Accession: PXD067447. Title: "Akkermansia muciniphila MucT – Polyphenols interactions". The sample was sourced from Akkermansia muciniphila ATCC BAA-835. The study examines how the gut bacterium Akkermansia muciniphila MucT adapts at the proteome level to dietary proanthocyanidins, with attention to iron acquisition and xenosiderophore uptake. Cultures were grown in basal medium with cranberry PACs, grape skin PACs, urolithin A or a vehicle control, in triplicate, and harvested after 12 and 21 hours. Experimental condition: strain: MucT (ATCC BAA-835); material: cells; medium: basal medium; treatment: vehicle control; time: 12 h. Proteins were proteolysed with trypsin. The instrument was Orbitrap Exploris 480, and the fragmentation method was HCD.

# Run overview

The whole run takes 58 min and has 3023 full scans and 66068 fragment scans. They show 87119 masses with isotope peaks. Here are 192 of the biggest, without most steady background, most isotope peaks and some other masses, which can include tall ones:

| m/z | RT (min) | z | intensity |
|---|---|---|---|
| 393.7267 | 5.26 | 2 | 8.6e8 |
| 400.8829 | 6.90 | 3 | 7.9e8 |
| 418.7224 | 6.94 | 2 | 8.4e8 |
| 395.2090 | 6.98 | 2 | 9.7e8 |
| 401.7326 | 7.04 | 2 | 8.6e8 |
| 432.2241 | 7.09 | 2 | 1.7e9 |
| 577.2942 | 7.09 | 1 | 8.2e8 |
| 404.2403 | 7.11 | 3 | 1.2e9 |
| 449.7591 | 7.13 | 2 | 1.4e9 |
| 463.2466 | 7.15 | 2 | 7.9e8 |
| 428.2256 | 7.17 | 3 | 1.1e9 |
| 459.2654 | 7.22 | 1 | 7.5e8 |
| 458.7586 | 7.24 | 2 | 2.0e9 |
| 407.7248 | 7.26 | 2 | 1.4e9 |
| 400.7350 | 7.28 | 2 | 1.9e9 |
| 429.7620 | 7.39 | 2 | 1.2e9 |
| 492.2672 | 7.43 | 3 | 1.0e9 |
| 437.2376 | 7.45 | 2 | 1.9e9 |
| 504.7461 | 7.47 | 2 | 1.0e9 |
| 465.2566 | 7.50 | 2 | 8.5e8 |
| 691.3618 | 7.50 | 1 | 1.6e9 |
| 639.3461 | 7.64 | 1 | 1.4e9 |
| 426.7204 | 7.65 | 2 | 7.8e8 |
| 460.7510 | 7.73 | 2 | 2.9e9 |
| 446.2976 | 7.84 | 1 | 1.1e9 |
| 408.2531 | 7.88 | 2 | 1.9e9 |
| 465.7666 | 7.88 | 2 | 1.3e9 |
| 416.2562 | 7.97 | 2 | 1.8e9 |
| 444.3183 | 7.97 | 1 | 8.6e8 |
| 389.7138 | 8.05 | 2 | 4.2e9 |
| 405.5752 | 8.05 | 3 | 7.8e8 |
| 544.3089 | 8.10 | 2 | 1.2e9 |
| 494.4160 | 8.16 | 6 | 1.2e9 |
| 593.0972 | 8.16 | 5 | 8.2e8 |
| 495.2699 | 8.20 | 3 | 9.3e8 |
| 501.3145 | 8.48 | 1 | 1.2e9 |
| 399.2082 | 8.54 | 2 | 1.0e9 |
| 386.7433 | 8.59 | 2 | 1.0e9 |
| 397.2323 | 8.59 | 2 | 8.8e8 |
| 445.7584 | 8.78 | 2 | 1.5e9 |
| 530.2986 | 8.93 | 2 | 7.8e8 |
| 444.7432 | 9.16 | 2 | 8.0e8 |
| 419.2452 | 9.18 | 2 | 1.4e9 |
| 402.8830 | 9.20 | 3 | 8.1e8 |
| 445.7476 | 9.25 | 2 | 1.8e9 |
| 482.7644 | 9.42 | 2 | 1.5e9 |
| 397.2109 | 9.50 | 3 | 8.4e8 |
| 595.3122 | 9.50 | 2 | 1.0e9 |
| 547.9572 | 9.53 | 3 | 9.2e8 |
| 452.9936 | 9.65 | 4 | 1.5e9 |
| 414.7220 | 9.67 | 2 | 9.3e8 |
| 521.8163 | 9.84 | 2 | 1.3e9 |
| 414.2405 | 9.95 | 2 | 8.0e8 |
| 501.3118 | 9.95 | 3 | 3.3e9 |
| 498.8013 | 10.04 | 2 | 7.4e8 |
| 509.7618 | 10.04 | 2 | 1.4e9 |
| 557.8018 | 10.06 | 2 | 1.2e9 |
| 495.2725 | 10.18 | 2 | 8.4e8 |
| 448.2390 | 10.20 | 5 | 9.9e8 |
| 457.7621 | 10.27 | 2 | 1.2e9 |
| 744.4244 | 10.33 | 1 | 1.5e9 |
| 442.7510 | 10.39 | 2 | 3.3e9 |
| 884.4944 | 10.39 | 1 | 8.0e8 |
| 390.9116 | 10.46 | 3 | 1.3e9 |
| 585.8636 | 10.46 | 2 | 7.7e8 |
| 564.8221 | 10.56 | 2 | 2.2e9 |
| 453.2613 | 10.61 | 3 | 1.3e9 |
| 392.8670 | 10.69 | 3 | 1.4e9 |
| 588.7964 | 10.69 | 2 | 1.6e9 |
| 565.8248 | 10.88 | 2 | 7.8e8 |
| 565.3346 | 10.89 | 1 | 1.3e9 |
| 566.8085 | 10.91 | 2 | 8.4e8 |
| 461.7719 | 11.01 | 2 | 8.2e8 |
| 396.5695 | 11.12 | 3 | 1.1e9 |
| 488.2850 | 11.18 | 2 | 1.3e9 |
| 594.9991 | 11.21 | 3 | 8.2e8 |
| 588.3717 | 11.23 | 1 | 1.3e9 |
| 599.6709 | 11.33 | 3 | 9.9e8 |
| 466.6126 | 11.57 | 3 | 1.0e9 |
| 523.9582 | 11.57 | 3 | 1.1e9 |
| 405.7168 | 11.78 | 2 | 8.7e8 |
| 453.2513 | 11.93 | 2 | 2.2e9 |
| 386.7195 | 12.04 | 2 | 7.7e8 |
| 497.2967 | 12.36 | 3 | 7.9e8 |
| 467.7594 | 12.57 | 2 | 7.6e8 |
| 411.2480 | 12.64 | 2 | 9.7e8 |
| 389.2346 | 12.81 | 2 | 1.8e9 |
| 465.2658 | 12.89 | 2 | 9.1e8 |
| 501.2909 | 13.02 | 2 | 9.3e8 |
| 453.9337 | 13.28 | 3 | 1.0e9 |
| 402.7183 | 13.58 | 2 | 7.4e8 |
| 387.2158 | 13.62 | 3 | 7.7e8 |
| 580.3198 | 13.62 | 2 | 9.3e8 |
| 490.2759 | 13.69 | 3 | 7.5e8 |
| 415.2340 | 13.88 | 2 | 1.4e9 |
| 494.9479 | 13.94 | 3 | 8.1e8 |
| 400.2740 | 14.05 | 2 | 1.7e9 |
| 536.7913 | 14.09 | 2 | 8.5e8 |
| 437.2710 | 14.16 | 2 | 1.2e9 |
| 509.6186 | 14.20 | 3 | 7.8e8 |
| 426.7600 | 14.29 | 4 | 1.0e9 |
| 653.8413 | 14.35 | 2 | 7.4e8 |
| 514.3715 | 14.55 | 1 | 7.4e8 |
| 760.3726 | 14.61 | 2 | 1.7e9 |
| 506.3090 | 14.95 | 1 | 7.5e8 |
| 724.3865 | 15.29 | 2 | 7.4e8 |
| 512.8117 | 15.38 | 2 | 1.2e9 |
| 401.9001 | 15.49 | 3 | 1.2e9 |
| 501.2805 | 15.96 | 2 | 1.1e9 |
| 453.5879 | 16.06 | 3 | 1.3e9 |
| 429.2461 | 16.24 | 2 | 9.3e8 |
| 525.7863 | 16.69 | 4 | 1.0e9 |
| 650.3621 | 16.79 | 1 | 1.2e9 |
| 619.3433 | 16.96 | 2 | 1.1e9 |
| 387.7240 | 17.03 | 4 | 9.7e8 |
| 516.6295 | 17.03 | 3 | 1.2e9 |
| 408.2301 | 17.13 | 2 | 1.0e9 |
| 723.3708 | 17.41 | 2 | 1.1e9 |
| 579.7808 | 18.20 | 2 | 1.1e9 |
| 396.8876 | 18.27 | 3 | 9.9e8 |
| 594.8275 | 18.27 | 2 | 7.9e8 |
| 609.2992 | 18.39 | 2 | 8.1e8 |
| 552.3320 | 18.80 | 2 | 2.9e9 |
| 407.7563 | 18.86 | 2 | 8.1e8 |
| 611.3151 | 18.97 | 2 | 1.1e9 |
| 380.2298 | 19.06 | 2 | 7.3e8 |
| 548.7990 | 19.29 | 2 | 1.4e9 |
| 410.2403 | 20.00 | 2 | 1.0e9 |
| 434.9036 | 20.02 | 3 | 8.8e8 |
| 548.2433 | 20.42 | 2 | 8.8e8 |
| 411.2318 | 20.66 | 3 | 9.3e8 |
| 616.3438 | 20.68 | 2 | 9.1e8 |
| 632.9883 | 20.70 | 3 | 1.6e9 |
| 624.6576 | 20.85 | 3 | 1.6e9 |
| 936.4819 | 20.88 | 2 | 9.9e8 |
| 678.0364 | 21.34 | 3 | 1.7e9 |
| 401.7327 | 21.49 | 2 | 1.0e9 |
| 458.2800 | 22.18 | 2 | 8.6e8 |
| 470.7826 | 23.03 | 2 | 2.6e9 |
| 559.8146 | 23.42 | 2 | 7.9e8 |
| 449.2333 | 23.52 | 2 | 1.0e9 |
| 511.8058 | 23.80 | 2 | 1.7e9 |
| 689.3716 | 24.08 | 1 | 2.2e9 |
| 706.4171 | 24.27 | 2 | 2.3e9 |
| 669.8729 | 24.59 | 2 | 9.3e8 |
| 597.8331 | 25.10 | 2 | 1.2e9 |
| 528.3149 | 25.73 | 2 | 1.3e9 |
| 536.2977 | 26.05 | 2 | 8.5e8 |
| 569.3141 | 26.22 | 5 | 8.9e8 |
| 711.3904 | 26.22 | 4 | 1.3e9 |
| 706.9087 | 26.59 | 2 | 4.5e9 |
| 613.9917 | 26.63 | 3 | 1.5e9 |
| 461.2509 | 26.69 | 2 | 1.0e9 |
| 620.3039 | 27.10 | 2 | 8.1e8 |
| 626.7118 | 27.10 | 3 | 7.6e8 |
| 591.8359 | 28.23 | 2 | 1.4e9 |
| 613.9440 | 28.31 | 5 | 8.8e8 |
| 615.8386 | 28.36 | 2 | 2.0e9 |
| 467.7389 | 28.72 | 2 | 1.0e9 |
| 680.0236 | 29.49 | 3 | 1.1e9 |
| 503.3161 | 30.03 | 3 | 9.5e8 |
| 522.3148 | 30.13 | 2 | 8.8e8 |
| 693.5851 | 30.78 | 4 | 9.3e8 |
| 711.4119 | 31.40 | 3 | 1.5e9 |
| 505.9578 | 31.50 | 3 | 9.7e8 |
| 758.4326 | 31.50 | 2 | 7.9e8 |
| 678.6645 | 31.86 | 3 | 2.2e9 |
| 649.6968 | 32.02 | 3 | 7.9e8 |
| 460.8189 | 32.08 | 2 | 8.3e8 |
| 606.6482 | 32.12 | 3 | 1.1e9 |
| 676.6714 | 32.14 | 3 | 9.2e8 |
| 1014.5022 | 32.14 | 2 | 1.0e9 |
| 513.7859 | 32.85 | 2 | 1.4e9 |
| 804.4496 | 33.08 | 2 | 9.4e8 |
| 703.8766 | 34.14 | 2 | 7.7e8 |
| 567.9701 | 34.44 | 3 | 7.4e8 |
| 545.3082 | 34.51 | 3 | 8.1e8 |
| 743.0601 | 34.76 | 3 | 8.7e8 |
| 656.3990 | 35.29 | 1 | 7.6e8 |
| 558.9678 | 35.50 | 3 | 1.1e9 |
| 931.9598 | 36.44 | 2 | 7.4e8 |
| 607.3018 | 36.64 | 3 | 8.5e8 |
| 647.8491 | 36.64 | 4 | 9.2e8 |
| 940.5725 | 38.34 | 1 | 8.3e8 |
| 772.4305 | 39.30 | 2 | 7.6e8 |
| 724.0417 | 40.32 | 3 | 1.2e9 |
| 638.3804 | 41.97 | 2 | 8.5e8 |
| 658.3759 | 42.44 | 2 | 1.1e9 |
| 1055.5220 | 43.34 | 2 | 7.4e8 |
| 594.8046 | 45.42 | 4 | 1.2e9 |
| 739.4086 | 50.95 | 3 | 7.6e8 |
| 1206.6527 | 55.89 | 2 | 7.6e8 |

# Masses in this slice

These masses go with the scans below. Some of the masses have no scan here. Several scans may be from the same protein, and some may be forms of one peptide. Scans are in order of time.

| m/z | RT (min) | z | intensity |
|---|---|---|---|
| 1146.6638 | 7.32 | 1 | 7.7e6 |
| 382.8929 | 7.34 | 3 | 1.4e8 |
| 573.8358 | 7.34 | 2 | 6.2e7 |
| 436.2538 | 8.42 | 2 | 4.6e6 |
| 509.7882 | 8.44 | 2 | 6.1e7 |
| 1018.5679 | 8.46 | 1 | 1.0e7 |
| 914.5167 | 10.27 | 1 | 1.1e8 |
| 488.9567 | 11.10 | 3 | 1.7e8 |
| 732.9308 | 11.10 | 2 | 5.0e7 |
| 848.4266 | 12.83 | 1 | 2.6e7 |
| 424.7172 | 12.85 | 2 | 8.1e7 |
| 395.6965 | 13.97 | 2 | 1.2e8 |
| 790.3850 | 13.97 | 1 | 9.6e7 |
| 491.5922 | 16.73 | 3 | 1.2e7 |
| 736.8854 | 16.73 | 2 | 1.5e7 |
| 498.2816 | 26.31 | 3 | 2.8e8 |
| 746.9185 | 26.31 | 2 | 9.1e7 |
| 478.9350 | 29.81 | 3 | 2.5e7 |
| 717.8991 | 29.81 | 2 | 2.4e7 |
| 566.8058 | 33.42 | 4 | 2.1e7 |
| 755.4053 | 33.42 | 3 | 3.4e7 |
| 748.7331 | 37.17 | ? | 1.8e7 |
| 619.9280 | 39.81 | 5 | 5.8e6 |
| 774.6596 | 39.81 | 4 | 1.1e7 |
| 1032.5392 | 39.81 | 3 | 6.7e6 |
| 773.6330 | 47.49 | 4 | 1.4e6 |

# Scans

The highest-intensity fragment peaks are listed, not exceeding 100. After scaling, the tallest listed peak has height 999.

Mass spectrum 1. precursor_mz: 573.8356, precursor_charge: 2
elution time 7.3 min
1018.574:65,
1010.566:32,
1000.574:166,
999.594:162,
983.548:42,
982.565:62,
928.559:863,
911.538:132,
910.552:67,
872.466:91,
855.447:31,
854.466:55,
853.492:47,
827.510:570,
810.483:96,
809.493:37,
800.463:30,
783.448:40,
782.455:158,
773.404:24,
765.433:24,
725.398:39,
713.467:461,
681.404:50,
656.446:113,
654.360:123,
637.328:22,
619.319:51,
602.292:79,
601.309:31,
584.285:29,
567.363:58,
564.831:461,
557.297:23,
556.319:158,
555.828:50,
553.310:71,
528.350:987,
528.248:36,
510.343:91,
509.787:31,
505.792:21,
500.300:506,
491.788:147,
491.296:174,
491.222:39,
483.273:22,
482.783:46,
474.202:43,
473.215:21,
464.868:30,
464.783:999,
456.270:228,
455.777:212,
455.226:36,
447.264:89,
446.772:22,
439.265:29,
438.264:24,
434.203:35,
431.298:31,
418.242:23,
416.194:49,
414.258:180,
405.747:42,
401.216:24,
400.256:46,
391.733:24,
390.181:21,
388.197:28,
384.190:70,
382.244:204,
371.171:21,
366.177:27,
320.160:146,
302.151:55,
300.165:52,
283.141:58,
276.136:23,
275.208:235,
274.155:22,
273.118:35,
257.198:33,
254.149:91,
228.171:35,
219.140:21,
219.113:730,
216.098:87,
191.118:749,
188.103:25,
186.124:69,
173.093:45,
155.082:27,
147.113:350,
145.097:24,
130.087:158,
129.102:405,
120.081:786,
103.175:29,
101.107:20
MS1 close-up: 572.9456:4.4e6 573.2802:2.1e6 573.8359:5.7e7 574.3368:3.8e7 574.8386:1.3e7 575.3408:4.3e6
Assignments: 101.107 = imm(K); 120.081 = imm(F); 129.102 = y1-H2O; 130.087 = y1-NH3; 145.097 = int. AT-CO; 147.113 = y1; 155.082 = int. PG; 173.093 = int. AT; 186.124 = int. GK; 188.103 = int. TN-CO; 191.118 = a2; 216.098 = int. TN; 219.113 = b2; 228.171 = int. VK; 254.149 = int. PGV; 257.198 = y2-H2O; 273.118 = int. TNG; 275.208 = y2; 300.165 = int. NGK; 302.151 = b3-H2O; 320.160 = b3; 382.244 = int. KPGV; 401.216 = int. TNGK; 405.747 = y8-NH3++; 414.258 = y8++; 416.194 = b4-H2O; 431.298 = y4; 434.203 = b4; 455.777 = y9-H2O++; 456.270 = y9-NH3++; 464.783 = y9++; 473.215 = b5-H2O; 474.202 = b5-NH3; 491.222 = b5; 491.296 = y10-H2O++; 491.788 = y10-NH3++; 500.300 = y10++; 528.350 = y5; 564.831 = prec-H2O++; 601.309 = b6-H2O; 602.292 = b6-NH3; 619.319 = b6; 656.446 = y6; 713.467 = y7; 810.483 = y8-NH3; 827.510 = y8; 872.466 = b9; 910.552 = y9-H2O; 911.538 = y9-NH3; 928.559 = y9; 999.594 = y10
ID: FATNGKPGVKK, probability 0.99
From: Pyruvate flavodoxin/ferredoxin oxidoreductase domain protein (Amuc_0799, B2UQ98)

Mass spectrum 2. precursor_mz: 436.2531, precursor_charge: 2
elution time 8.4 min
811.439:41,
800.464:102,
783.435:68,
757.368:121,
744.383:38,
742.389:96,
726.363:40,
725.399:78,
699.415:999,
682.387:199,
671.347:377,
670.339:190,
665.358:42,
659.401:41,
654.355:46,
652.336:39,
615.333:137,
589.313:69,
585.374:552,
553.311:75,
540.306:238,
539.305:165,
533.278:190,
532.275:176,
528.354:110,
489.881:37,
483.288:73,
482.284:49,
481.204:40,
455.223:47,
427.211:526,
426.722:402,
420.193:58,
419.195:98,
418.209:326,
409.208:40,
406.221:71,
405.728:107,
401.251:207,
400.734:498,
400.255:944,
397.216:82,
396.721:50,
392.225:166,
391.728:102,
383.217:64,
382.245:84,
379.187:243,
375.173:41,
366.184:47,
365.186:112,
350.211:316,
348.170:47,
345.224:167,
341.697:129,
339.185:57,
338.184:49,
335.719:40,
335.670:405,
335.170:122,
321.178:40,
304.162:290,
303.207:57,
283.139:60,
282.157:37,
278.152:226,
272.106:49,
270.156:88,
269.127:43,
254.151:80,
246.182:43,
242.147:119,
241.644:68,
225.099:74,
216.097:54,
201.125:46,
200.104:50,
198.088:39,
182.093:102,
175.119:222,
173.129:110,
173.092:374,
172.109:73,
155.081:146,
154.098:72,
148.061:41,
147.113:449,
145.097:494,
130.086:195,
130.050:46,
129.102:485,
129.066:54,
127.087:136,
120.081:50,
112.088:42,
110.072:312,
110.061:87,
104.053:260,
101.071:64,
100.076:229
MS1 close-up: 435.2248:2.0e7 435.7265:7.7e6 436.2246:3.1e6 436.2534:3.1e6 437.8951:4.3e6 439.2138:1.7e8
Assignments: 129.102 = y1-H2O; 130.086 = y1-NH3; 145.097 = a2; 147.113 = y1; 155.081 = b2-H2O; 173.092 = b2; 246.182 = y2; 254.151 = int. PGV; 269.127 = b3-H2O; 341.697 = y7-NH3++; 350.211 = y7++; 382.245 = y4-H2O; 391.728 = y8-H2O++; 392.225 = y8-NH3++; 400.255 = y4; 400.734 = y8++; 455.223 = b5-NH3; 528.354 = y5; 585.374 = y6; 682.387 = y7-NH3; 699.415 = y7; 725.399 = b8; 783.435 = y8-NH3; 800.464 = y8
ID: ATNGKPGVK, probability 0.99
From: Pyruvate flavodoxin/ferredoxin oxidoreductase domain protein (Amuc_0799, B2UQ98)

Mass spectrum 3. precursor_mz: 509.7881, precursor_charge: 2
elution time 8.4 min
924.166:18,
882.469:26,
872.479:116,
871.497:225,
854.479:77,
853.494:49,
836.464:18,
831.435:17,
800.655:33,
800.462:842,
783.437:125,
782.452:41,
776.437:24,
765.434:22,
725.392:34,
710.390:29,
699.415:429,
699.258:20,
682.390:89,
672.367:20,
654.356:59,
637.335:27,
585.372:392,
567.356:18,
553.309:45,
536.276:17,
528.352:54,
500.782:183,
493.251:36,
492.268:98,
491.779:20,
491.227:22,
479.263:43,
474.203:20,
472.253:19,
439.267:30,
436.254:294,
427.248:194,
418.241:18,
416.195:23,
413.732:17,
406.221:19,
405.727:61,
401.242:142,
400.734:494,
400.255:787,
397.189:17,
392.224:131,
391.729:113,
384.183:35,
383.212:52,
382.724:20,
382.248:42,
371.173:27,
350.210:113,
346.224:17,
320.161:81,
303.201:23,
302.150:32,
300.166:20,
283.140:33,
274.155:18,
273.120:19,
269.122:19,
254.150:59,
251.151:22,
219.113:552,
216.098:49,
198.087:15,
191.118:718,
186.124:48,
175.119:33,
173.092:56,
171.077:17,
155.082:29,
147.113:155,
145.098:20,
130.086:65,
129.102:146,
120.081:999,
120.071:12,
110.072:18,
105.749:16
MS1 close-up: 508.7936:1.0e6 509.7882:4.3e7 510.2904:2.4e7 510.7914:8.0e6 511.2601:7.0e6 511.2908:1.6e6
Against scan 1, the neutral mass is about 128.10 Da lighter. Recurring here: that scan's b2, b3, b5 and y1. Moved by the same mass: scan 1's y4 to 303.201 (y3 here), y5 to 400.255 (y4 here), y6 to 528.352 (y5 here), y7 to 585.372 (y6 here), y8 to 699.415 (y7 here).
Assignments: 120.081 = imm(F); 129.102 = y1-H2O; 130.086 = y1-NH3; 145.098 = int. AT-CO; 147.113 = y1; 155.082 = int. PG; 173.092 = int. AT; 186.124 = int. GK; 191.118 = a2; 198.087 = int. TN-H2O; 216.098 = int. TN; 219.113 = b2; 254.150 = int. PGV; 273.120 = int. TNG; 300.166 = int. NGK; 302.150 = b3-H2O; 303.201 = y3; 320.161 = b3; 350.210 = y7++; 382.248 = y4-H2O; 391.729 = y8-H2O++; 392.224 = y8-NH3++; 400.255 = y4; 400.734 = y8++; 416.195 = b4-H2O; 427.248 = y9-H2O++; 436.254 = y9++; 474.203 = b5-NH3; 491.227 = b5; 500.782 = prec-H2O++; 528.352 = y5; 585.372 = y6; 682.390 = y7-NH3; 699.415 = y7; 782.452 = y8-H2O; 783.437 = y8-NH3; 800.462 = y8; 853.494 = y9-H2O; 854.479 = y9-NH3; 871.497 = y9
ID: FATNGKPGVK, probability 0.99
From: Pyruvate flavodoxin/ferredoxin oxidoreductase domain protein (Amuc_0799, B2UQ98)

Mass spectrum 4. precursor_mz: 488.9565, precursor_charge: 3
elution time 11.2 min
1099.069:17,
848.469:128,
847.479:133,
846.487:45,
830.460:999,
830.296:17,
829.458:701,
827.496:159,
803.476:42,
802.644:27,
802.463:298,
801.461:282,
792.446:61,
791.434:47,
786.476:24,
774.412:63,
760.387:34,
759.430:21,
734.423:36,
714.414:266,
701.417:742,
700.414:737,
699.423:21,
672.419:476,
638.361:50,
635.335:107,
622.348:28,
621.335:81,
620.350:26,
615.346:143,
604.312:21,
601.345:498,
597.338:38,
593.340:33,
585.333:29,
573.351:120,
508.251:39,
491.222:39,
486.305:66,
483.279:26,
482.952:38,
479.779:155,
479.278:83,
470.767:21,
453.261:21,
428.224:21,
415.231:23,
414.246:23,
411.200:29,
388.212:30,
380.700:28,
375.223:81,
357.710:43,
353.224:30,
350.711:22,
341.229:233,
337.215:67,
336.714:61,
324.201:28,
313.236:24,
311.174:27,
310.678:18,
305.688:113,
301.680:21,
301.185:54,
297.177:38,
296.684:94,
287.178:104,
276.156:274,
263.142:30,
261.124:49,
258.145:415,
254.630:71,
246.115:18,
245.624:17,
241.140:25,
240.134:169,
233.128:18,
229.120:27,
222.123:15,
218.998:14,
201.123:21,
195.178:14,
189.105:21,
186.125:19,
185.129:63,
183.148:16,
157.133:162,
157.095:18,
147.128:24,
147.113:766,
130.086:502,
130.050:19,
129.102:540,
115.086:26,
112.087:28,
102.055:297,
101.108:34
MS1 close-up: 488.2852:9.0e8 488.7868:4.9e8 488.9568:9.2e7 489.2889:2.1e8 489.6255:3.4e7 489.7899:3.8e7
Assignments: 101.108 = imm(K); 102.055 = imm(E); 129.102 = y1-H2O; 130.086 = y1-NH3; 147.113 = y1; 254.630 = b5-NH3++; 263.142 = b5++; 301.185 = y3; 310.678 = b6-H2O++; 311.174 = b6-NH3++; 357.710 = y7++; 411.200 = b4-NH3; 428.224 = b4; 482.952 = prec-H2O+++; 483.279 = prec-NH3+++; 486.305 = y5; 508.251 = b5-NH3; 597.338 = y6-H2O; 615.346 = y6; 620.350 = b6-H2O; 621.335 = b6-NH3; 638.361 = b6; 714.414 = y7; 734.423 = b7-NH3; 827.496 = y8
ID: QGKNPLIVEGKGPK, probability 0.99
From: Pyruvate flavodoxin/ferredoxin oxidoreductase domain protein (Amuc_0799, B2UQ98)
Likely also present: ALRPYVEK/2 at m/z 488.29, with 185.129 = b2; 276.156 = y2; 341.229 = b3; 375.223 = y3; 601.345 = b5; 635.335 = y5; 700.414 = b6; 791.434 = y6; 829.458 = b7

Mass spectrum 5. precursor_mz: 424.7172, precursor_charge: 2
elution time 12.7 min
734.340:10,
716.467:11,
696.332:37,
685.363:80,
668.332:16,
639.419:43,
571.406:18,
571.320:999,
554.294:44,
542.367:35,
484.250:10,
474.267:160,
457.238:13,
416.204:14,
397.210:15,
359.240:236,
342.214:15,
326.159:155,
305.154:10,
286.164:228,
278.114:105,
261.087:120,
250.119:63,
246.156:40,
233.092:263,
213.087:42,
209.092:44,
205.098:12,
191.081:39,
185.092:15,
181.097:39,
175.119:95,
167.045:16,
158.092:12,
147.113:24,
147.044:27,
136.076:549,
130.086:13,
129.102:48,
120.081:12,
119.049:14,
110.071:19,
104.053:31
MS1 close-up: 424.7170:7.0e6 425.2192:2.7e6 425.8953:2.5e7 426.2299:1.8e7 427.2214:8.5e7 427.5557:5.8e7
Assignments: 136.076 = imm(Y); 158.092 = y1-NH3; 175.119 = y1; 185.092 = int. PD-CO; 213.087 = int. PD; 246.156 = y2; 250.119 = a2; 261.087 = b2-NH3; 278.114 = b2; 286.164 = y5++; 342.214 = y3-NH3; 359.240 = y3; 397.210 = int. PDLA; 416.204 = prec-NH3++; 457.238 = y4-NH3; 474.267 = y4; 554.294 = y5-NH3; 571.320 = y5; 668.332 = y6-NH3; 685.363 = y6
ID: YNPDLAR, probability 0.99
From: Pyruvate flavodoxin/ferredoxin oxidoreductase domain protein (Amuc_0799, B2UQ98)

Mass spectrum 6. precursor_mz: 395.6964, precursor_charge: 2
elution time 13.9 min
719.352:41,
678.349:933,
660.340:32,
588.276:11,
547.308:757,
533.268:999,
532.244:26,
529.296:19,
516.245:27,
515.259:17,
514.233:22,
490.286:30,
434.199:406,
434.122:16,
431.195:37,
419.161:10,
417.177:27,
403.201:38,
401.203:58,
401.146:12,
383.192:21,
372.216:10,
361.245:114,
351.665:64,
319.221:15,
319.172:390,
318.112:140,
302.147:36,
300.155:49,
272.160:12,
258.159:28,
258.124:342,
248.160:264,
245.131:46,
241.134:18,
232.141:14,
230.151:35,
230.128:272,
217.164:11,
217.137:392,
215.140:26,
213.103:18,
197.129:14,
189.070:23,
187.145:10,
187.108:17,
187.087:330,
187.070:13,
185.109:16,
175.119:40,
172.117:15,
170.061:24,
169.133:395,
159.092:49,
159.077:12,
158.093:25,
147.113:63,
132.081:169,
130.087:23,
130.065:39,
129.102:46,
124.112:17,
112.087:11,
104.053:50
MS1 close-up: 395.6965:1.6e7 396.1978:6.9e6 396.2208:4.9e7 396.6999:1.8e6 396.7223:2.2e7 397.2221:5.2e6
Assignments: 112.087 = imm(R-NH3); 158.093 = y1-NH3; 159.092 = imm(W); 175.119 = y1; 230.128 = a2; 232.141 = y2; 258.124 = b2; 302.147 = y3-NH3; 319.172 = y3; 351.665 = y6-NH3++; 417.177 = y4-NH3; 434.199 = y4; 515.259 = y5-H2O; 516.245 = y5-NH3; 533.268 = y5; 719.352 = y6
ID: AWVDSGR, probability 0.99
From: Pyruvate flavodoxin/ferredoxin oxidoreductase domain protein (Amuc_0799, B2UQ98)

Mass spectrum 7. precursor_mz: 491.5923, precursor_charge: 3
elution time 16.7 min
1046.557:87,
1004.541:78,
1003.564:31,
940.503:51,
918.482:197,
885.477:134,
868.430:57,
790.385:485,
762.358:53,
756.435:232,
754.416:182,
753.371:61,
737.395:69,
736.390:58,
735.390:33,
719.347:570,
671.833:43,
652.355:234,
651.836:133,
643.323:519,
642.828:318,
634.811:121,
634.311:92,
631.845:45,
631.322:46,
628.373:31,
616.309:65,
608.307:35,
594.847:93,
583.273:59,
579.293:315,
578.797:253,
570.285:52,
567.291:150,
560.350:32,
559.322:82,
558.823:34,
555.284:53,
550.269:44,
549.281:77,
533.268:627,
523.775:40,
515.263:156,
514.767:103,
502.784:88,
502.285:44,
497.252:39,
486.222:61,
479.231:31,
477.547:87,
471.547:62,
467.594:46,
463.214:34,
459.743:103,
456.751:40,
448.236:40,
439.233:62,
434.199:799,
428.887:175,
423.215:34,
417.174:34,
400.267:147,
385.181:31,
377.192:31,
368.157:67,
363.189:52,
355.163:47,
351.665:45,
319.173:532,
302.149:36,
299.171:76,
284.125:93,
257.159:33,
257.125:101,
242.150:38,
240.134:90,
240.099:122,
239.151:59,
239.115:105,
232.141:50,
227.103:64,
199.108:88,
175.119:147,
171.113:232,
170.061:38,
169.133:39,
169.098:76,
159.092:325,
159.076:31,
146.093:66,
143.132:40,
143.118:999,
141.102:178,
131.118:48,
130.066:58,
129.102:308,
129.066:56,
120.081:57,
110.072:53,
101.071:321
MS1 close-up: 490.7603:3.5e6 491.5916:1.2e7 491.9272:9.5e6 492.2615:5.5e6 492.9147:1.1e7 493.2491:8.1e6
Compared with scan 6, this peptide measures about 682.38 Da heavier. Recurring here: that scan's y1, y2, y3, y4, y5 and y6. Shifted by that mass: that scan's b2 to 940.503 (b8 here).
Assignments: 101.071 = imm(Q); 143.118 = a2; 159.092 = imm(W); 171.113 = b2; 175.119 = y1; 232.141 = y2; 242.150 = int. LQ; 257.125 = int. QQ; 257.159 = int. QK; 299.171 = b3; 302.149 = y3-NH3; 319.173 = y3; 351.665 = y6-NH3++; 385.181 = int. QQQ; 417.174 = y4-NH3; 434.199 = y4; 459.743 = y8++; 514.767 = y9-H2O++; 515.263 = y5-H2O; 523.775 = y9++; 533.268 = y5; 555.284 = b5; 578.797 = y10-H2O++; 579.293 = y10-NH3++; 642.828 = y11-H2O++; 643.323 = y11-NH3++; 651.836 = y11++; 719.347 = y6; 737.395 = b7-NH3; 754.416 = b7; 790.385 = y7; 918.482 = y8; 940.503 = b8
ID: GLQQQKAWVDSGR, probability 0.99
From: Pyruvate flavodoxin/ferredoxin oxidoreductase domain protein (Amuc_0799, B2UQ98)

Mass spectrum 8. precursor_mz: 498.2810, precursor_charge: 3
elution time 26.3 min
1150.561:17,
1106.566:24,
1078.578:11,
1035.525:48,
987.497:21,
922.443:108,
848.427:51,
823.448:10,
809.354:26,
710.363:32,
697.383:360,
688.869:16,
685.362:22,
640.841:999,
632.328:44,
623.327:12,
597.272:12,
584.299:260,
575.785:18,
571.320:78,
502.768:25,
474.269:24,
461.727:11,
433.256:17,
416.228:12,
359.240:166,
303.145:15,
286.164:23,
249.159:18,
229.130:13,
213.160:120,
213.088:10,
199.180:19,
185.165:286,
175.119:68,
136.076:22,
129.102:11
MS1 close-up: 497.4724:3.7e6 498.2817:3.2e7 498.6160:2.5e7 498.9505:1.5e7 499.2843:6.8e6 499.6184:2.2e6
Against scan 5, the neutral mass is about 644.40 Da heavier. Shared peaks include scan 5's y1, y3, y4, y5, y5++ and y6.
Assignments: 136.076 = imm(Y); 175.119 = y1; 185.165 = a2; 213.088 = int. PD; 213.160 = b2; 229.130 = y2-NH3; 286.164 = y5++; 359.240 = y3; 433.256 = int. LYR; 474.269 = y4; 502.768 = y8++; 571.320 = y5; 575.785 = y9-NH3++; 584.299 = y9++; 632.328 = y10-NH3++; 640.841 = y10++; 685.362 = y6; 688.869 = y11-NH3++; 697.383 = y11++; 848.427 = y7; 987.497 = y8-NH3; 1150.561 = y9-NH3
ID: VLLYRYNPDLAR, probability 0.99
From: Pyruvate flavodoxin/ferredoxin oxidoreductase domain protein (Amuc_0799, B2UQ98)

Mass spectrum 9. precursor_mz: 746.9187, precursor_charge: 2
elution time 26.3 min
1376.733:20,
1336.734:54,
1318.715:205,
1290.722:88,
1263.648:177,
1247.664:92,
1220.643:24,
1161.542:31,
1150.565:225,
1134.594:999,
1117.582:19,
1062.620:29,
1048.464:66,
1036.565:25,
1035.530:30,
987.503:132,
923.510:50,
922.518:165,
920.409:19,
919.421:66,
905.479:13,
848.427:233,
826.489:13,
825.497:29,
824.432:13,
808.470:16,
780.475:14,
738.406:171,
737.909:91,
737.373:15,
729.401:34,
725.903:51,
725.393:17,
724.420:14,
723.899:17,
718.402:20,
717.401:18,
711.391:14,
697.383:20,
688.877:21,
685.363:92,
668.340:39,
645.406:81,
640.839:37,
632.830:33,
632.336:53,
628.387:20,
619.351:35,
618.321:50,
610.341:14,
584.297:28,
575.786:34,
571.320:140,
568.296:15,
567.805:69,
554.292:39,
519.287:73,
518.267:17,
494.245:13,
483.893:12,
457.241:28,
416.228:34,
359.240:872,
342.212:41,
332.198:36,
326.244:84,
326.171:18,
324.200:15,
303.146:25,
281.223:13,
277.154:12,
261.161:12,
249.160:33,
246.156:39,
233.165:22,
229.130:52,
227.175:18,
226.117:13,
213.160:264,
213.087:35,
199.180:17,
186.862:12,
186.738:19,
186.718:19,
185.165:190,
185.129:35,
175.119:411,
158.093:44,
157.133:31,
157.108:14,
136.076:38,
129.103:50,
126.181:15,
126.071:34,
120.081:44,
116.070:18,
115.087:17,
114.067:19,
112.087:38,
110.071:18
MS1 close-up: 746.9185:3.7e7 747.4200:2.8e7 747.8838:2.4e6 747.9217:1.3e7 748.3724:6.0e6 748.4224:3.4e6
Same neutral mass as scan 8, at another charge and at about the same time. Shared peaks include scan 8's y1, y3, y5, y6, y7, y9++, y10++ and y11++.
Assignments: 112.087 = imm(R-NH3); 136.076 = imm(Y); 157.108 = y1-H2O; 157.133 = int. LA-CO; 158.093 = y1-NH3; 175.119 = y1; 185.129 = int. LA; 185.165 = a2; 199.180 = int. LL-CO; 213.087 = int. PD; 213.160 = b2; 227.175 = int. LL; 229.130 = y2-NH3; 246.156 = y2; 249.160 = int. LY-CO; 277.154 = int. LY; 326.171 = int. PDL; 326.244 = b3; 342.212 = y3-NH3; 359.240 = y3; 457.241 = y4-NH3; 554.292 = y5-NH3; 567.805 = b9++; 571.320 = y5; 575.786 = y9-NH3++; 584.297 = y9++; 628.387 = b5-NH3; 640.839 = y10++; 645.406 = b5; 668.340 = y6-NH3; 685.363 = y6; 697.383 = y11++; 737.909 = prec-H2O++; 738.406 = prec-NH3++; 780.475 = a6; 808.470 = b6; 848.427 = y7; 922.518 = b7; 987.503 = y8-NH3; 1134.594 = b9; 1150.565 = y9-NH3; 1263.648 = y10-NH3; 1290.722 = a11; 1318.715 = b11; 1376.733 = y11-NH3
ID: VLLYRYNPDLAR, probability 0.99
From: Pyruvate flavodoxin/ferredoxin oxidoreductase domain protein (Amuc_0799, B2UQ98)

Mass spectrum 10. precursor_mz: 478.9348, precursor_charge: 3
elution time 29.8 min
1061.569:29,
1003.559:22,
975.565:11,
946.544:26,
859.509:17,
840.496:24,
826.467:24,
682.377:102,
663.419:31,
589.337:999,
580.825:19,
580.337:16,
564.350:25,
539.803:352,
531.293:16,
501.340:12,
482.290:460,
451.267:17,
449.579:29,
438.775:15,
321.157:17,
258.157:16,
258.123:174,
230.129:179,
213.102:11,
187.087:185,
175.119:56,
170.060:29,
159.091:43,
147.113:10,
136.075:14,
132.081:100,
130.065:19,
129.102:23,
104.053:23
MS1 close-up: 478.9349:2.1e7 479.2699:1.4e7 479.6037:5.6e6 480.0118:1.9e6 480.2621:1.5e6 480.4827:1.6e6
Assignments: 136.075 = imm(Y); 159.091 = imm(W); 175.119 = y1; 230.129 = a2; 258.123 = b2; 321.157 = y2-NH3; 438.775 = y7++; 451.267 = y3; 482.290 = y8++; 531.293 = y9-NH3++; 539.803 = y9++; 564.350 = y4; 580.337 = y10-H2O++; 580.825 = y10-NH3++; 589.337 = y10++; 663.419 = y5; 682.377 = y11++; 859.509 = y7-NH3; 946.544 = y8-NH3; 1061.569 = y9-NH3
ID: AWVDSGRVLLYR, probability 0.99
From: Pyruvate flavodoxin/ferredoxin oxidoreductase domain protein (Amuc_0799, B2UQ98)

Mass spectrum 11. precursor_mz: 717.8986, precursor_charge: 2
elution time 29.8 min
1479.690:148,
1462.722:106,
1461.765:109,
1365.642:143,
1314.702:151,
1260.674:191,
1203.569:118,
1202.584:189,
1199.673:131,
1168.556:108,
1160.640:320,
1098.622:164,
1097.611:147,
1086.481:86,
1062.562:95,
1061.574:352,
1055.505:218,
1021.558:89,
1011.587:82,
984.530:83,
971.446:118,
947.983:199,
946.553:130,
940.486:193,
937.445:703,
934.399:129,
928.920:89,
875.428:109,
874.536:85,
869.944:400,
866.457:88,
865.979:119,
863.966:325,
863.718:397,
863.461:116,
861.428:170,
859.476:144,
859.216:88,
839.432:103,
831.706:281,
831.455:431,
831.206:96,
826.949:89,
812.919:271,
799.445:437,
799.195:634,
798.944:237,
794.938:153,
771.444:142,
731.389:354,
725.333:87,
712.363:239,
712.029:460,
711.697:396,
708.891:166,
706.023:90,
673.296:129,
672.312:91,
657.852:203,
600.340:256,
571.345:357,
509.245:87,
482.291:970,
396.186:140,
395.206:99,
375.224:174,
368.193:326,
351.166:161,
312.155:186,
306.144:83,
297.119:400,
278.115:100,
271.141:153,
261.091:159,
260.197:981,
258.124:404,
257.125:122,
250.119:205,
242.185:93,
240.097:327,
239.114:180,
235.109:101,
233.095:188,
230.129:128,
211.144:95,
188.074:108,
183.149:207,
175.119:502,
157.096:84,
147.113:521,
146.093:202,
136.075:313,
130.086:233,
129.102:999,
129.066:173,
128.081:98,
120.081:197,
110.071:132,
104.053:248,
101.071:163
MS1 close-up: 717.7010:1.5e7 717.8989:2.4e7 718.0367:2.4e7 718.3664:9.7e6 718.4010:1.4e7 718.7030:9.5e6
Same neutral mass as scan 10, in a different charge state and at about the same time. The peaks in common include scan 10's b2, y1 and y8++.
Assignments: 136.075 = imm(Y); 175.119 = y1; 230.129 = a2; 258.124 = b2; 482.291 = y8++; 708.891 = prec-H2O++; 946.553 = y8-NH3; 984.530 = b9; 1061.574 = y9-NH3; 1097.611 = b10; 1160.640 = y10-NH3; 1260.674 = b11
ID: AWVDSGRVLLYR, probability 0.90
From: Pyruvate flavodoxin/ferredoxin oxidoreductase domain protein (Amuc_0799, B2UQ98)
Likely also present: QQGVNYFDTSGNRIPVDLK/3 at m/z 717.70, with 147.113 = y1; 257.125 = b2; 260.197 = y2; 375.224 = y3; 571.345 = y5; 1098.622 = y10; 1199.673 = y11; 1314.702 = y12; 1461.765 = y13

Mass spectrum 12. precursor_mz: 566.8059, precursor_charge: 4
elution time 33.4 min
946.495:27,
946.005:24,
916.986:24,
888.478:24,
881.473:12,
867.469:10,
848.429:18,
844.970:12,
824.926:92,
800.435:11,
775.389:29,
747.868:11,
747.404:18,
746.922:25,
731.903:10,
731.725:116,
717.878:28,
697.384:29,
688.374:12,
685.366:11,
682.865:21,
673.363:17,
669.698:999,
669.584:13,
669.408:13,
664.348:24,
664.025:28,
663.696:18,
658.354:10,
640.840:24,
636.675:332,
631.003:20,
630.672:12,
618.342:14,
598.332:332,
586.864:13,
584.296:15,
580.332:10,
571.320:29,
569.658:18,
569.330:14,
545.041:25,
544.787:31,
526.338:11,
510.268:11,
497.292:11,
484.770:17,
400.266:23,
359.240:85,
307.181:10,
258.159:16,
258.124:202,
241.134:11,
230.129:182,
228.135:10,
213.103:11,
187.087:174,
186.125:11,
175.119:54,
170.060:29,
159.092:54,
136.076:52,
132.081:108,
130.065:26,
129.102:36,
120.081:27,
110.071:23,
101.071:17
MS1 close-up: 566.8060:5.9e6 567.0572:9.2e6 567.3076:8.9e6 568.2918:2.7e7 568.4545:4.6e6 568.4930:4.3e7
Relative to scan 9, the neutral mass is about 771.37 Da heavier. Shared peaks include that scan's y1, y3, y5, y6, y7, y9++, y10++ and y11++.
Assignments: 136.076 = imm(Y); 159.092 = imm(W); 175.119 = y1; 230.129 = a2; 258.124 = b2; 359.240 = y3; 571.320 = y5; 584.296 = y9++; 598.332 = y15+++; 636.675 = y16+++; 640.840 = y10++; 669.698 = y17+++; 685.366 = y6; 688.374 = y11-H2O++; 697.384 = y11++; 731.725 = y18+++; 746.922 = y12++; 844.970 = y14-NH3++; 848.429 = y7; 888.478 = y15-NH3++; 946.005 = y16-NH3++
ID: AWVDSGRVLLYRYNPDLAR, probability 0.99
From: Pyruvate flavodoxin/ferredoxin oxidoreductase domain protein (Amuc_0799, B2UQ98)

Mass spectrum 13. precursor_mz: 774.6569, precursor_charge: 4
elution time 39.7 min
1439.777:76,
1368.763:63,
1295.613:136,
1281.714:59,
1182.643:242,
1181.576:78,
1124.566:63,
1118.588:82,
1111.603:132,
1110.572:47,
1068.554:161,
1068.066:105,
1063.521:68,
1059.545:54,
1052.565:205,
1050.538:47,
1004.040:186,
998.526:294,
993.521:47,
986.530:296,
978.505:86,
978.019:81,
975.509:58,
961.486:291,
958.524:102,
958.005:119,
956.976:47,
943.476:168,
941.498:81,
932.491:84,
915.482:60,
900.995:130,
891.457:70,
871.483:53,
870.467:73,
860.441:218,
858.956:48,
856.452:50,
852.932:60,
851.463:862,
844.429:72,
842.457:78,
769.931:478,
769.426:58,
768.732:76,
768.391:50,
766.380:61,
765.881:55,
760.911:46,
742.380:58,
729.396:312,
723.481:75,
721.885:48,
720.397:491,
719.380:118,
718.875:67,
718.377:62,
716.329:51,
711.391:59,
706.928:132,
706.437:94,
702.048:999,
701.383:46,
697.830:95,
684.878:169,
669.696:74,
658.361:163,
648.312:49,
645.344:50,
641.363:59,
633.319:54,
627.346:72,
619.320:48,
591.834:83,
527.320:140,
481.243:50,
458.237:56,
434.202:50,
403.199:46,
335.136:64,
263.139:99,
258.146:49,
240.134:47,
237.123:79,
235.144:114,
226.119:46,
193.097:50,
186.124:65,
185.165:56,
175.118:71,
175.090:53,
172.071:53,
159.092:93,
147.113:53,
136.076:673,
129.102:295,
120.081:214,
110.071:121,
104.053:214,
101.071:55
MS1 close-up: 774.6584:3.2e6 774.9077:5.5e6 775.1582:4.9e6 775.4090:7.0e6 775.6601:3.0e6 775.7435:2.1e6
Assignments: 104.053 = imm(M); 110.071 = imm(H); 129.102 = y1-H2O; 136.076 = imm(Y); 147.113 = y1; 172.071 = int. GN; 226.119 = b2-H2O; 235.144 = int. VY-CO; 240.134 = int. VAS-H2O; 258.146 = int. VAS; 263.139 = int. VY; 335.136 = int. YGN; 434.202 = int. YGNV; 481.243 = b9++; 527.320 = b5; 591.834 = y11++; 627.346 = y5; 641.363 = y12++; 648.312 = b12++; 658.361 = b6; 684.878 = y13++; 711.391 = b7-H2O; 720.397 = y14++; 729.396 = b7; 742.380 = y6; 769.931 = y15++; 842.457 = y16-H2O++; 851.463 = y16++; 860.441 = b8; 870.467 = y7; 900.995 = y17++; 941.498 = y8; 943.476 = b9-H2O; 958.005 = y18++; 961.486 = b9; 978.019 = y19-NH3++; 986.530 = y19++; 998.526 = y9; 1059.545 = y20-NH3++; 1068.066 = y20++; 1111.603 = y10; 1118.588 = y21++; 1181.576 = b11; 1182.643 = y11; 1281.714 = y12; 1295.613 = b12; 1368.763 = y13; 1439.777 = y14
ID: KDLGLMAMTYGNVYVASVALGAKDEHTLK, probability 0.99
From: Pyruvate flavodoxin/ferredoxin oxidoreductase domain protein (Amuc_0799, B2UQ98)

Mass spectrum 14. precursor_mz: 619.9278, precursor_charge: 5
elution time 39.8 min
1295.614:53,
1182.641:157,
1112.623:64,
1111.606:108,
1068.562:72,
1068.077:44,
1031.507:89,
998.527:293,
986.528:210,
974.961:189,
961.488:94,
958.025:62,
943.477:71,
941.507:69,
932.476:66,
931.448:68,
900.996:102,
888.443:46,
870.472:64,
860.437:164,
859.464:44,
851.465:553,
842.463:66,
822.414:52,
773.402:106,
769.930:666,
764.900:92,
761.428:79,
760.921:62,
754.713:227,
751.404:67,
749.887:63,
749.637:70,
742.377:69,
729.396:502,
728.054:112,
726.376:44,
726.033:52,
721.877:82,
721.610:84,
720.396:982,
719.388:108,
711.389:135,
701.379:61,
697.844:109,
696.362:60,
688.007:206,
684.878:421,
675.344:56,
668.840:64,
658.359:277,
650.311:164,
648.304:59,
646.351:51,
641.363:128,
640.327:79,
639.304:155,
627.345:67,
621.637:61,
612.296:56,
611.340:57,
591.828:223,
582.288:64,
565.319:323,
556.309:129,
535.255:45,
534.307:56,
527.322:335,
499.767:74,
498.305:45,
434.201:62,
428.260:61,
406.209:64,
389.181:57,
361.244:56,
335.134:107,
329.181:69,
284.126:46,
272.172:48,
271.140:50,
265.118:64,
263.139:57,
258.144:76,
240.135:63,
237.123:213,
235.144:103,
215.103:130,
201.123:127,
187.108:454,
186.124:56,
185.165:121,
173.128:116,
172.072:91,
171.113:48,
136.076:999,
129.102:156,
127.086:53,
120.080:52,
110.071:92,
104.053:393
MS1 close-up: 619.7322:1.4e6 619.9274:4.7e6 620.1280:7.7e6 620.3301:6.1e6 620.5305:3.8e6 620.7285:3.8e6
Same neutral mass as scan 13, at another charge and at about the same time. Shared peaks include scan 13's y12++, y13++, y14++, y15++, y16++, y17++, y18++ and y19++.
Assignments: 104.053 = imm(M); 110.071 = imm(H); 129.102 = y1-H2O; 136.076 = imm(Y); 171.113 = int. LG; 172.072 = int. GN; 187.108 = int. SV; 235.144 = int. VY-CO; 237.123 = int. TY-CO; 240.135 = int. VAS-H2O; 258.144 = int. VAS; 263.139 = int. VY; 265.118 = int. TY; 271.140 = int. GNV; 329.181 = int. ASVA; 335.134 = int. YGN; 361.244 = y3; 434.201 = int. YGNV; 498.305 = y4; 499.767 = y9++; 527.322 = b5; 556.309 = y10++; 582.288 = b11-H2O++; 591.828 = y11++; 627.345 = y5; 639.304 = b12-H2O++; 641.363 = y12++; 648.304 = b12++; 658.359 = b6; 684.878 = y13++; 697.844 = b13++; 711.389 = b7-H2O; 720.396 = y14++; 729.396 = b7; 742.377 = y6; 760.921 = y15-H2O++; 761.428 = y15-H2O++ isotope; 769.930 = y15++; 842.463 = y16-H2O++; 851.465 = y16++; 860.437 = b8; 870.472 = y7; 900.996 = y17++; 941.507 = y8; 943.477 = b9-H2O; 958.025 = y18++; 961.488 = b9; 986.528 = y19++; 998.527 = y9; 1111.606 = y10; 1182.641 = y11; 1295.614 = b12
ID: KDLGLMAMTYGNVYVASVALGAKDEHTLK, probability 0.99
From: Pyruvate flavodoxin/ferredoxin oxidoreductase domain protein (Amuc_0799, B2UQ98)

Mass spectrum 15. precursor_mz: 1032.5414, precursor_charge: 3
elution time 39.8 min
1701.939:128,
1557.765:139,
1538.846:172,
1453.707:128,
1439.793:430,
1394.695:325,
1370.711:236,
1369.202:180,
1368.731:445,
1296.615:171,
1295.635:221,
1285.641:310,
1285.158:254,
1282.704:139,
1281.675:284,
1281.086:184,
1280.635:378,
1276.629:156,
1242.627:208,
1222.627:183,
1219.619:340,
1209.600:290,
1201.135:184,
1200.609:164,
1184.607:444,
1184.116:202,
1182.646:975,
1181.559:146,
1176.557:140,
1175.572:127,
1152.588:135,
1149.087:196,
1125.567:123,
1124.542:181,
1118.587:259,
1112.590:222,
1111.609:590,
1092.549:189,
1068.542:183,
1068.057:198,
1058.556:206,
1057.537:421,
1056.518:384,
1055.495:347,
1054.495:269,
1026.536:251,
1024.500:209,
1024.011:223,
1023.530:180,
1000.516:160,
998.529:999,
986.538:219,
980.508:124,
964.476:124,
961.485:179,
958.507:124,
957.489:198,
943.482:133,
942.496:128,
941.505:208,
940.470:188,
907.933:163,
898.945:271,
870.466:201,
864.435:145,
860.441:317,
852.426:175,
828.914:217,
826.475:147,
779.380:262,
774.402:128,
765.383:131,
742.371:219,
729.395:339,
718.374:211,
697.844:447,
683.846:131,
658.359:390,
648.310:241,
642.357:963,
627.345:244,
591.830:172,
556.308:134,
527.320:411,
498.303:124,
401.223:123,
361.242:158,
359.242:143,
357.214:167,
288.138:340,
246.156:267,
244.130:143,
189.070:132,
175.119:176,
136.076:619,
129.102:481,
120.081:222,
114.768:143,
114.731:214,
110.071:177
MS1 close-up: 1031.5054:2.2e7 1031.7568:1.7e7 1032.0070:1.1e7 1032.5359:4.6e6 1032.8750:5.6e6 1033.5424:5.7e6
Same neutral mass as scan 14, at another charge and at about the same time. The peaks in common include that scan's y7, y8, y9, y10, y10++, y11, y11++ and y19++.
Assignments: 110.071 = imm(H); 129.102 = y1-H2O; 136.076 = imm(Y); 244.130 = b2; 357.214 = b3; 361.242 = y3; 498.303 = y4; 527.320 = b5; 556.308 = y10++; 591.830 = y11++; 627.345 = y5; 648.310 = b12++; 658.359 = b6; 697.844 = b13++; 729.395 = b7; 742.371 = y6; 779.380 = b14++; 828.914 = b15++; 860.441 = b8; 864.435 = b16++; 870.466 = y7; 898.945 = b17-H2O++; 907.933 = b17++; 941.505 = y8; 943.482 = b9-H2O; 957.489 = b18++; 961.485 = b9; 980.508 = y9-H2O; 986.538 = y19++; 998.529 = y9; 1026.536 = prec-H2O+++; 1068.057 = y20++; 1111.609 = y10; 1118.587 = y21++; 1124.542 = b10; 1175.572 = y22-NH3++; 1181.559 = b11; 1182.646 = y11; 1184.116 = y22++; 1219.619 = y23++; 1276.629 = y24-NH3++; 1285.158 = y24++; 1295.635 = b12; 1368.731 = y13; 1394.695 = b13; 1439.793 = y14; 1538.846 = y15; 1557.765 = b14; 1701.939 = y16
ID: KDLGLMAMTYGNVYVASVALGAKDEHTLK, probability 0.99
From: Pyruvate flavodoxin/ferredoxin oxidoreductase domain protein (Amuc_0799, B2UQ98)

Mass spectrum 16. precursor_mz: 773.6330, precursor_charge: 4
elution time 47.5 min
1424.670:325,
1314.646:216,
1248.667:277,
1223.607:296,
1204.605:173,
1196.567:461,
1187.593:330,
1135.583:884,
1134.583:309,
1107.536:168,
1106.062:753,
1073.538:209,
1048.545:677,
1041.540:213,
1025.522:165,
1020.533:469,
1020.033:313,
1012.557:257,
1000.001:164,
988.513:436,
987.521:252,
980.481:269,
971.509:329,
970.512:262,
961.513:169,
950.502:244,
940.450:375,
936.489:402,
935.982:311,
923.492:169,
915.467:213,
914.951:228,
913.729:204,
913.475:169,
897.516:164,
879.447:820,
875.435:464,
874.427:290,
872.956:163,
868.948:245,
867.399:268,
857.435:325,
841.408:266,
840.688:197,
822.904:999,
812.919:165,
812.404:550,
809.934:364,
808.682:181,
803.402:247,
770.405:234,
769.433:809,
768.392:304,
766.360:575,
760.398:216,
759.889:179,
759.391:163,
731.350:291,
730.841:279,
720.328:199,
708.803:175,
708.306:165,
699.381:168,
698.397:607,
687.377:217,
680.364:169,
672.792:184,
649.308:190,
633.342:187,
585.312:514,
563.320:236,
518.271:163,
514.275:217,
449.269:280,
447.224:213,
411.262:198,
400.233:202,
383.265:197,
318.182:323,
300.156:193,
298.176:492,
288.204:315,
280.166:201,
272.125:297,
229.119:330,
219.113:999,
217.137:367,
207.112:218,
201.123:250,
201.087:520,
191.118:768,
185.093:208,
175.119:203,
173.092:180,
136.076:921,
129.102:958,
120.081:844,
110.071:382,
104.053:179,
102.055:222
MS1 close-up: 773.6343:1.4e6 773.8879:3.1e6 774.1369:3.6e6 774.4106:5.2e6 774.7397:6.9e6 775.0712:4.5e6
Assignments: 102.055 = imm(E); 104.053 = imm(M); 110.071 = imm(H); 120.081 = imm(F); 129.102 = y1-H2O; 136.076 = imm(Y); 191.118 = a2; 201.123 = y2-NH3; 219.113 = b2; 272.125 = int. AEA; 300.156 = int. VEA; 318.182 = b3; 447.224 = b4; 518.271 = b5; 633.342 = y6; 649.308 = y12++; 680.364 = y19+++; 730.841 = y13++; 766.360 = y14++; 770.405 = y7; 822.904 = y15++; 857.435 = y8; 879.447 = y16++; 935.982 = y17++; 936.489 = y17++ isotope; 970.512 = y9; 971.509 = y18++; 1020.033 = y19++; 1020.533 = y19++ isotope; 1048.545 = y20++; 1073.538 = y10; 1106.062 = y21++; 1187.593 = y22++; 1314.646 = y25-NH3++
ID: AFVEAEAYDGPALIIAYSHCISHGINMAK, probability 0.50; alternatively AFVEAEAYDGPAIIIAYSHCISHGINMAK, probability 0.50
The I/L forms fit the peaks equally well.
From: Pyruvate flavodoxin/ferredoxin oxidoreductase domain protein (Amuc_0799, B2UQ98)
Likely also present: YRDLGDFITDLDKAIANPAGR/3 at m/z 774.40, with 175.119 = y1; 400.233 = y4; 514.275 = y5; 585.312 = y6; 698.397 = y7; 720.328 = b6; 769.433 = y8; 867.399 = b7; 980.481 = b8; 1012.557 = y10; 1196.567 = b10; 1424.670 = b12

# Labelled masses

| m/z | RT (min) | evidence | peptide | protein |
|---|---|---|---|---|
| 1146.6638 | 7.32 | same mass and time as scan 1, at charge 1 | FATNGKPGVKK | Pyruvate flavodoxin/ferredoxin oxidoreductase domain protein (B2UQ98) |
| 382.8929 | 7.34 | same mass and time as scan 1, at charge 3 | FATNGKPGVKK | Pyruvate flavodoxin/ferredoxin oxidoreductase domain protein (B2UQ98) |
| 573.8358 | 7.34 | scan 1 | FATNGKPGVKK | Pyruvate flavodoxin/ferredoxin oxidoreductase domain protein (B2UQ98) |
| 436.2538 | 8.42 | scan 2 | ATNGKPGVK | Pyruvate flavodoxin/ferredoxin oxidoreductase domain protein (B2UQ98) |
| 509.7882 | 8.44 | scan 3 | FATNGKPGVK | Pyruvate flavodoxin/ferredoxin oxidoreductase domain protein (B2UQ98) |
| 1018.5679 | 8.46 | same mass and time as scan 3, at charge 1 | FATNGKPGVK | Pyruvate flavodoxin/ferredoxin oxidoreductase domain protein (B2UQ98) |
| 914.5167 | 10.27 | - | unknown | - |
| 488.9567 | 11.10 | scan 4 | QGKNPLIVEGKGPK | Pyruvate flavodoxin/ferredoxin oxidoreductase domain protein (B2UQ98) |
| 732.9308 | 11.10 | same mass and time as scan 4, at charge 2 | QGKNPLIVEGKGPK | Pyruvate flavodoxin/ferredoxin oxidoreductase domain protein (B2UQ98) |
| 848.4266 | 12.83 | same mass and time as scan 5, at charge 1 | YNPDLAR | Pyruvate flavodoxin/ferredoxin oxidoreductase domain protein (B2UQ98) |
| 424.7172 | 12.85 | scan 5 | YNPDLAR | Pyruvate flavodoxin/ferredoxin oxidoreductase domain protein (B2UQ98) |
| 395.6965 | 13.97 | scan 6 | AWVDSGR | Pyruvate flavodoxin/ferredoxin oxidoreductase domain protein (B2UQ98) |
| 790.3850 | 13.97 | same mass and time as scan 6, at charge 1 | AWVDSGR | Pyruvate flavodoxin/ferredoxin oxidoreductase domain protein (B2UQ98) |
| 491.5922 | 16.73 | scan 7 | GLQQQKAWVDSGR | Pyruvate flavodoxin/ferredoxin oxidoreductase domain protein (B2UQ98) |
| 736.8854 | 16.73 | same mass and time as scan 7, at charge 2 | GLQQQKAWVDSGR | Pyruvate flavodoxin/ferredoxin oxidoreductase domain protein (B2UQ98) |
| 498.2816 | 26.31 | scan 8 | VLLYRYNPDLAR | Pyruvate flavodoxin/ferredoxin oxidoreductase domain protein (B2UQ98) |
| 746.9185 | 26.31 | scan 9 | VLLYRYNPDLAR | Pyruvate flavodoxin/ferredoxin oxidoreductase domain protein (B2UQ98) |
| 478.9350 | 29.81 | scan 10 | AWVDSGRVLLYR | Pyruvate flavodoxin/ferredoxin oxidoreductase domain protein (B2UQ98) |
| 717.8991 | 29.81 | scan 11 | AWVDSGRVLLYR | Pyruvate flavodoxin/ferredoxin oxidoreductase domain protein (B2UQ98) |
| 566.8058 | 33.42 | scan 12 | AWVDSGRVLLYRYNPDLAR | Pyruvate flavodoxin/ferredoxin oxidoreductase domain protein (B2UQ98) |
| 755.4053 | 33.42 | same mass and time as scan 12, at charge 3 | AWVDSGRVLLYRYNPDLAR | Pyruvate flavodoxin/ferredoxin oxidoreductase domain protein (B2UQ98) |
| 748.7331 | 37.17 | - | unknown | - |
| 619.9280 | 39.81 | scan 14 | KDLGLMAMTYGNVYVASVALGAKDEHTLK | Pyruvate flavodoxin/ferredoxin oxidoreductase domain protein (B2UQ98) |
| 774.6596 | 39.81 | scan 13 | KDLGLMAMTYGNVYVASVALGAKDEHTLK | Pyruvate flavodoxin/ferredoxin oxidoreductase domain protein (B2UQ98) |
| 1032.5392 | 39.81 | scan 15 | KDLGLMAMTYGNVYVASVALGAKDEHTLK | Pyruvate flavodoxin/ferredoxin oxidoreductase domain protein (B2UQ98) |
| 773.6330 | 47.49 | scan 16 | AFVEAEAYDGPALIIAYSHCISHGINMAK (I or L uncertain) | Pyruvate flavodoxin/ferredoxin oxidoreductase domain protein (B2UQ98) |

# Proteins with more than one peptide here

- Scans 1, 2, 3, 4, 5, 6, 7, 8, 9, 10, 11, 12, 13, 14, 15 and 16: 12 peptides of Pyruvate flavodoxin/ferredoxin oxidoreductase domain protein (Amuc_0799, B2UQ98). These scans cover residues 1031-1137 of its 1192 residues.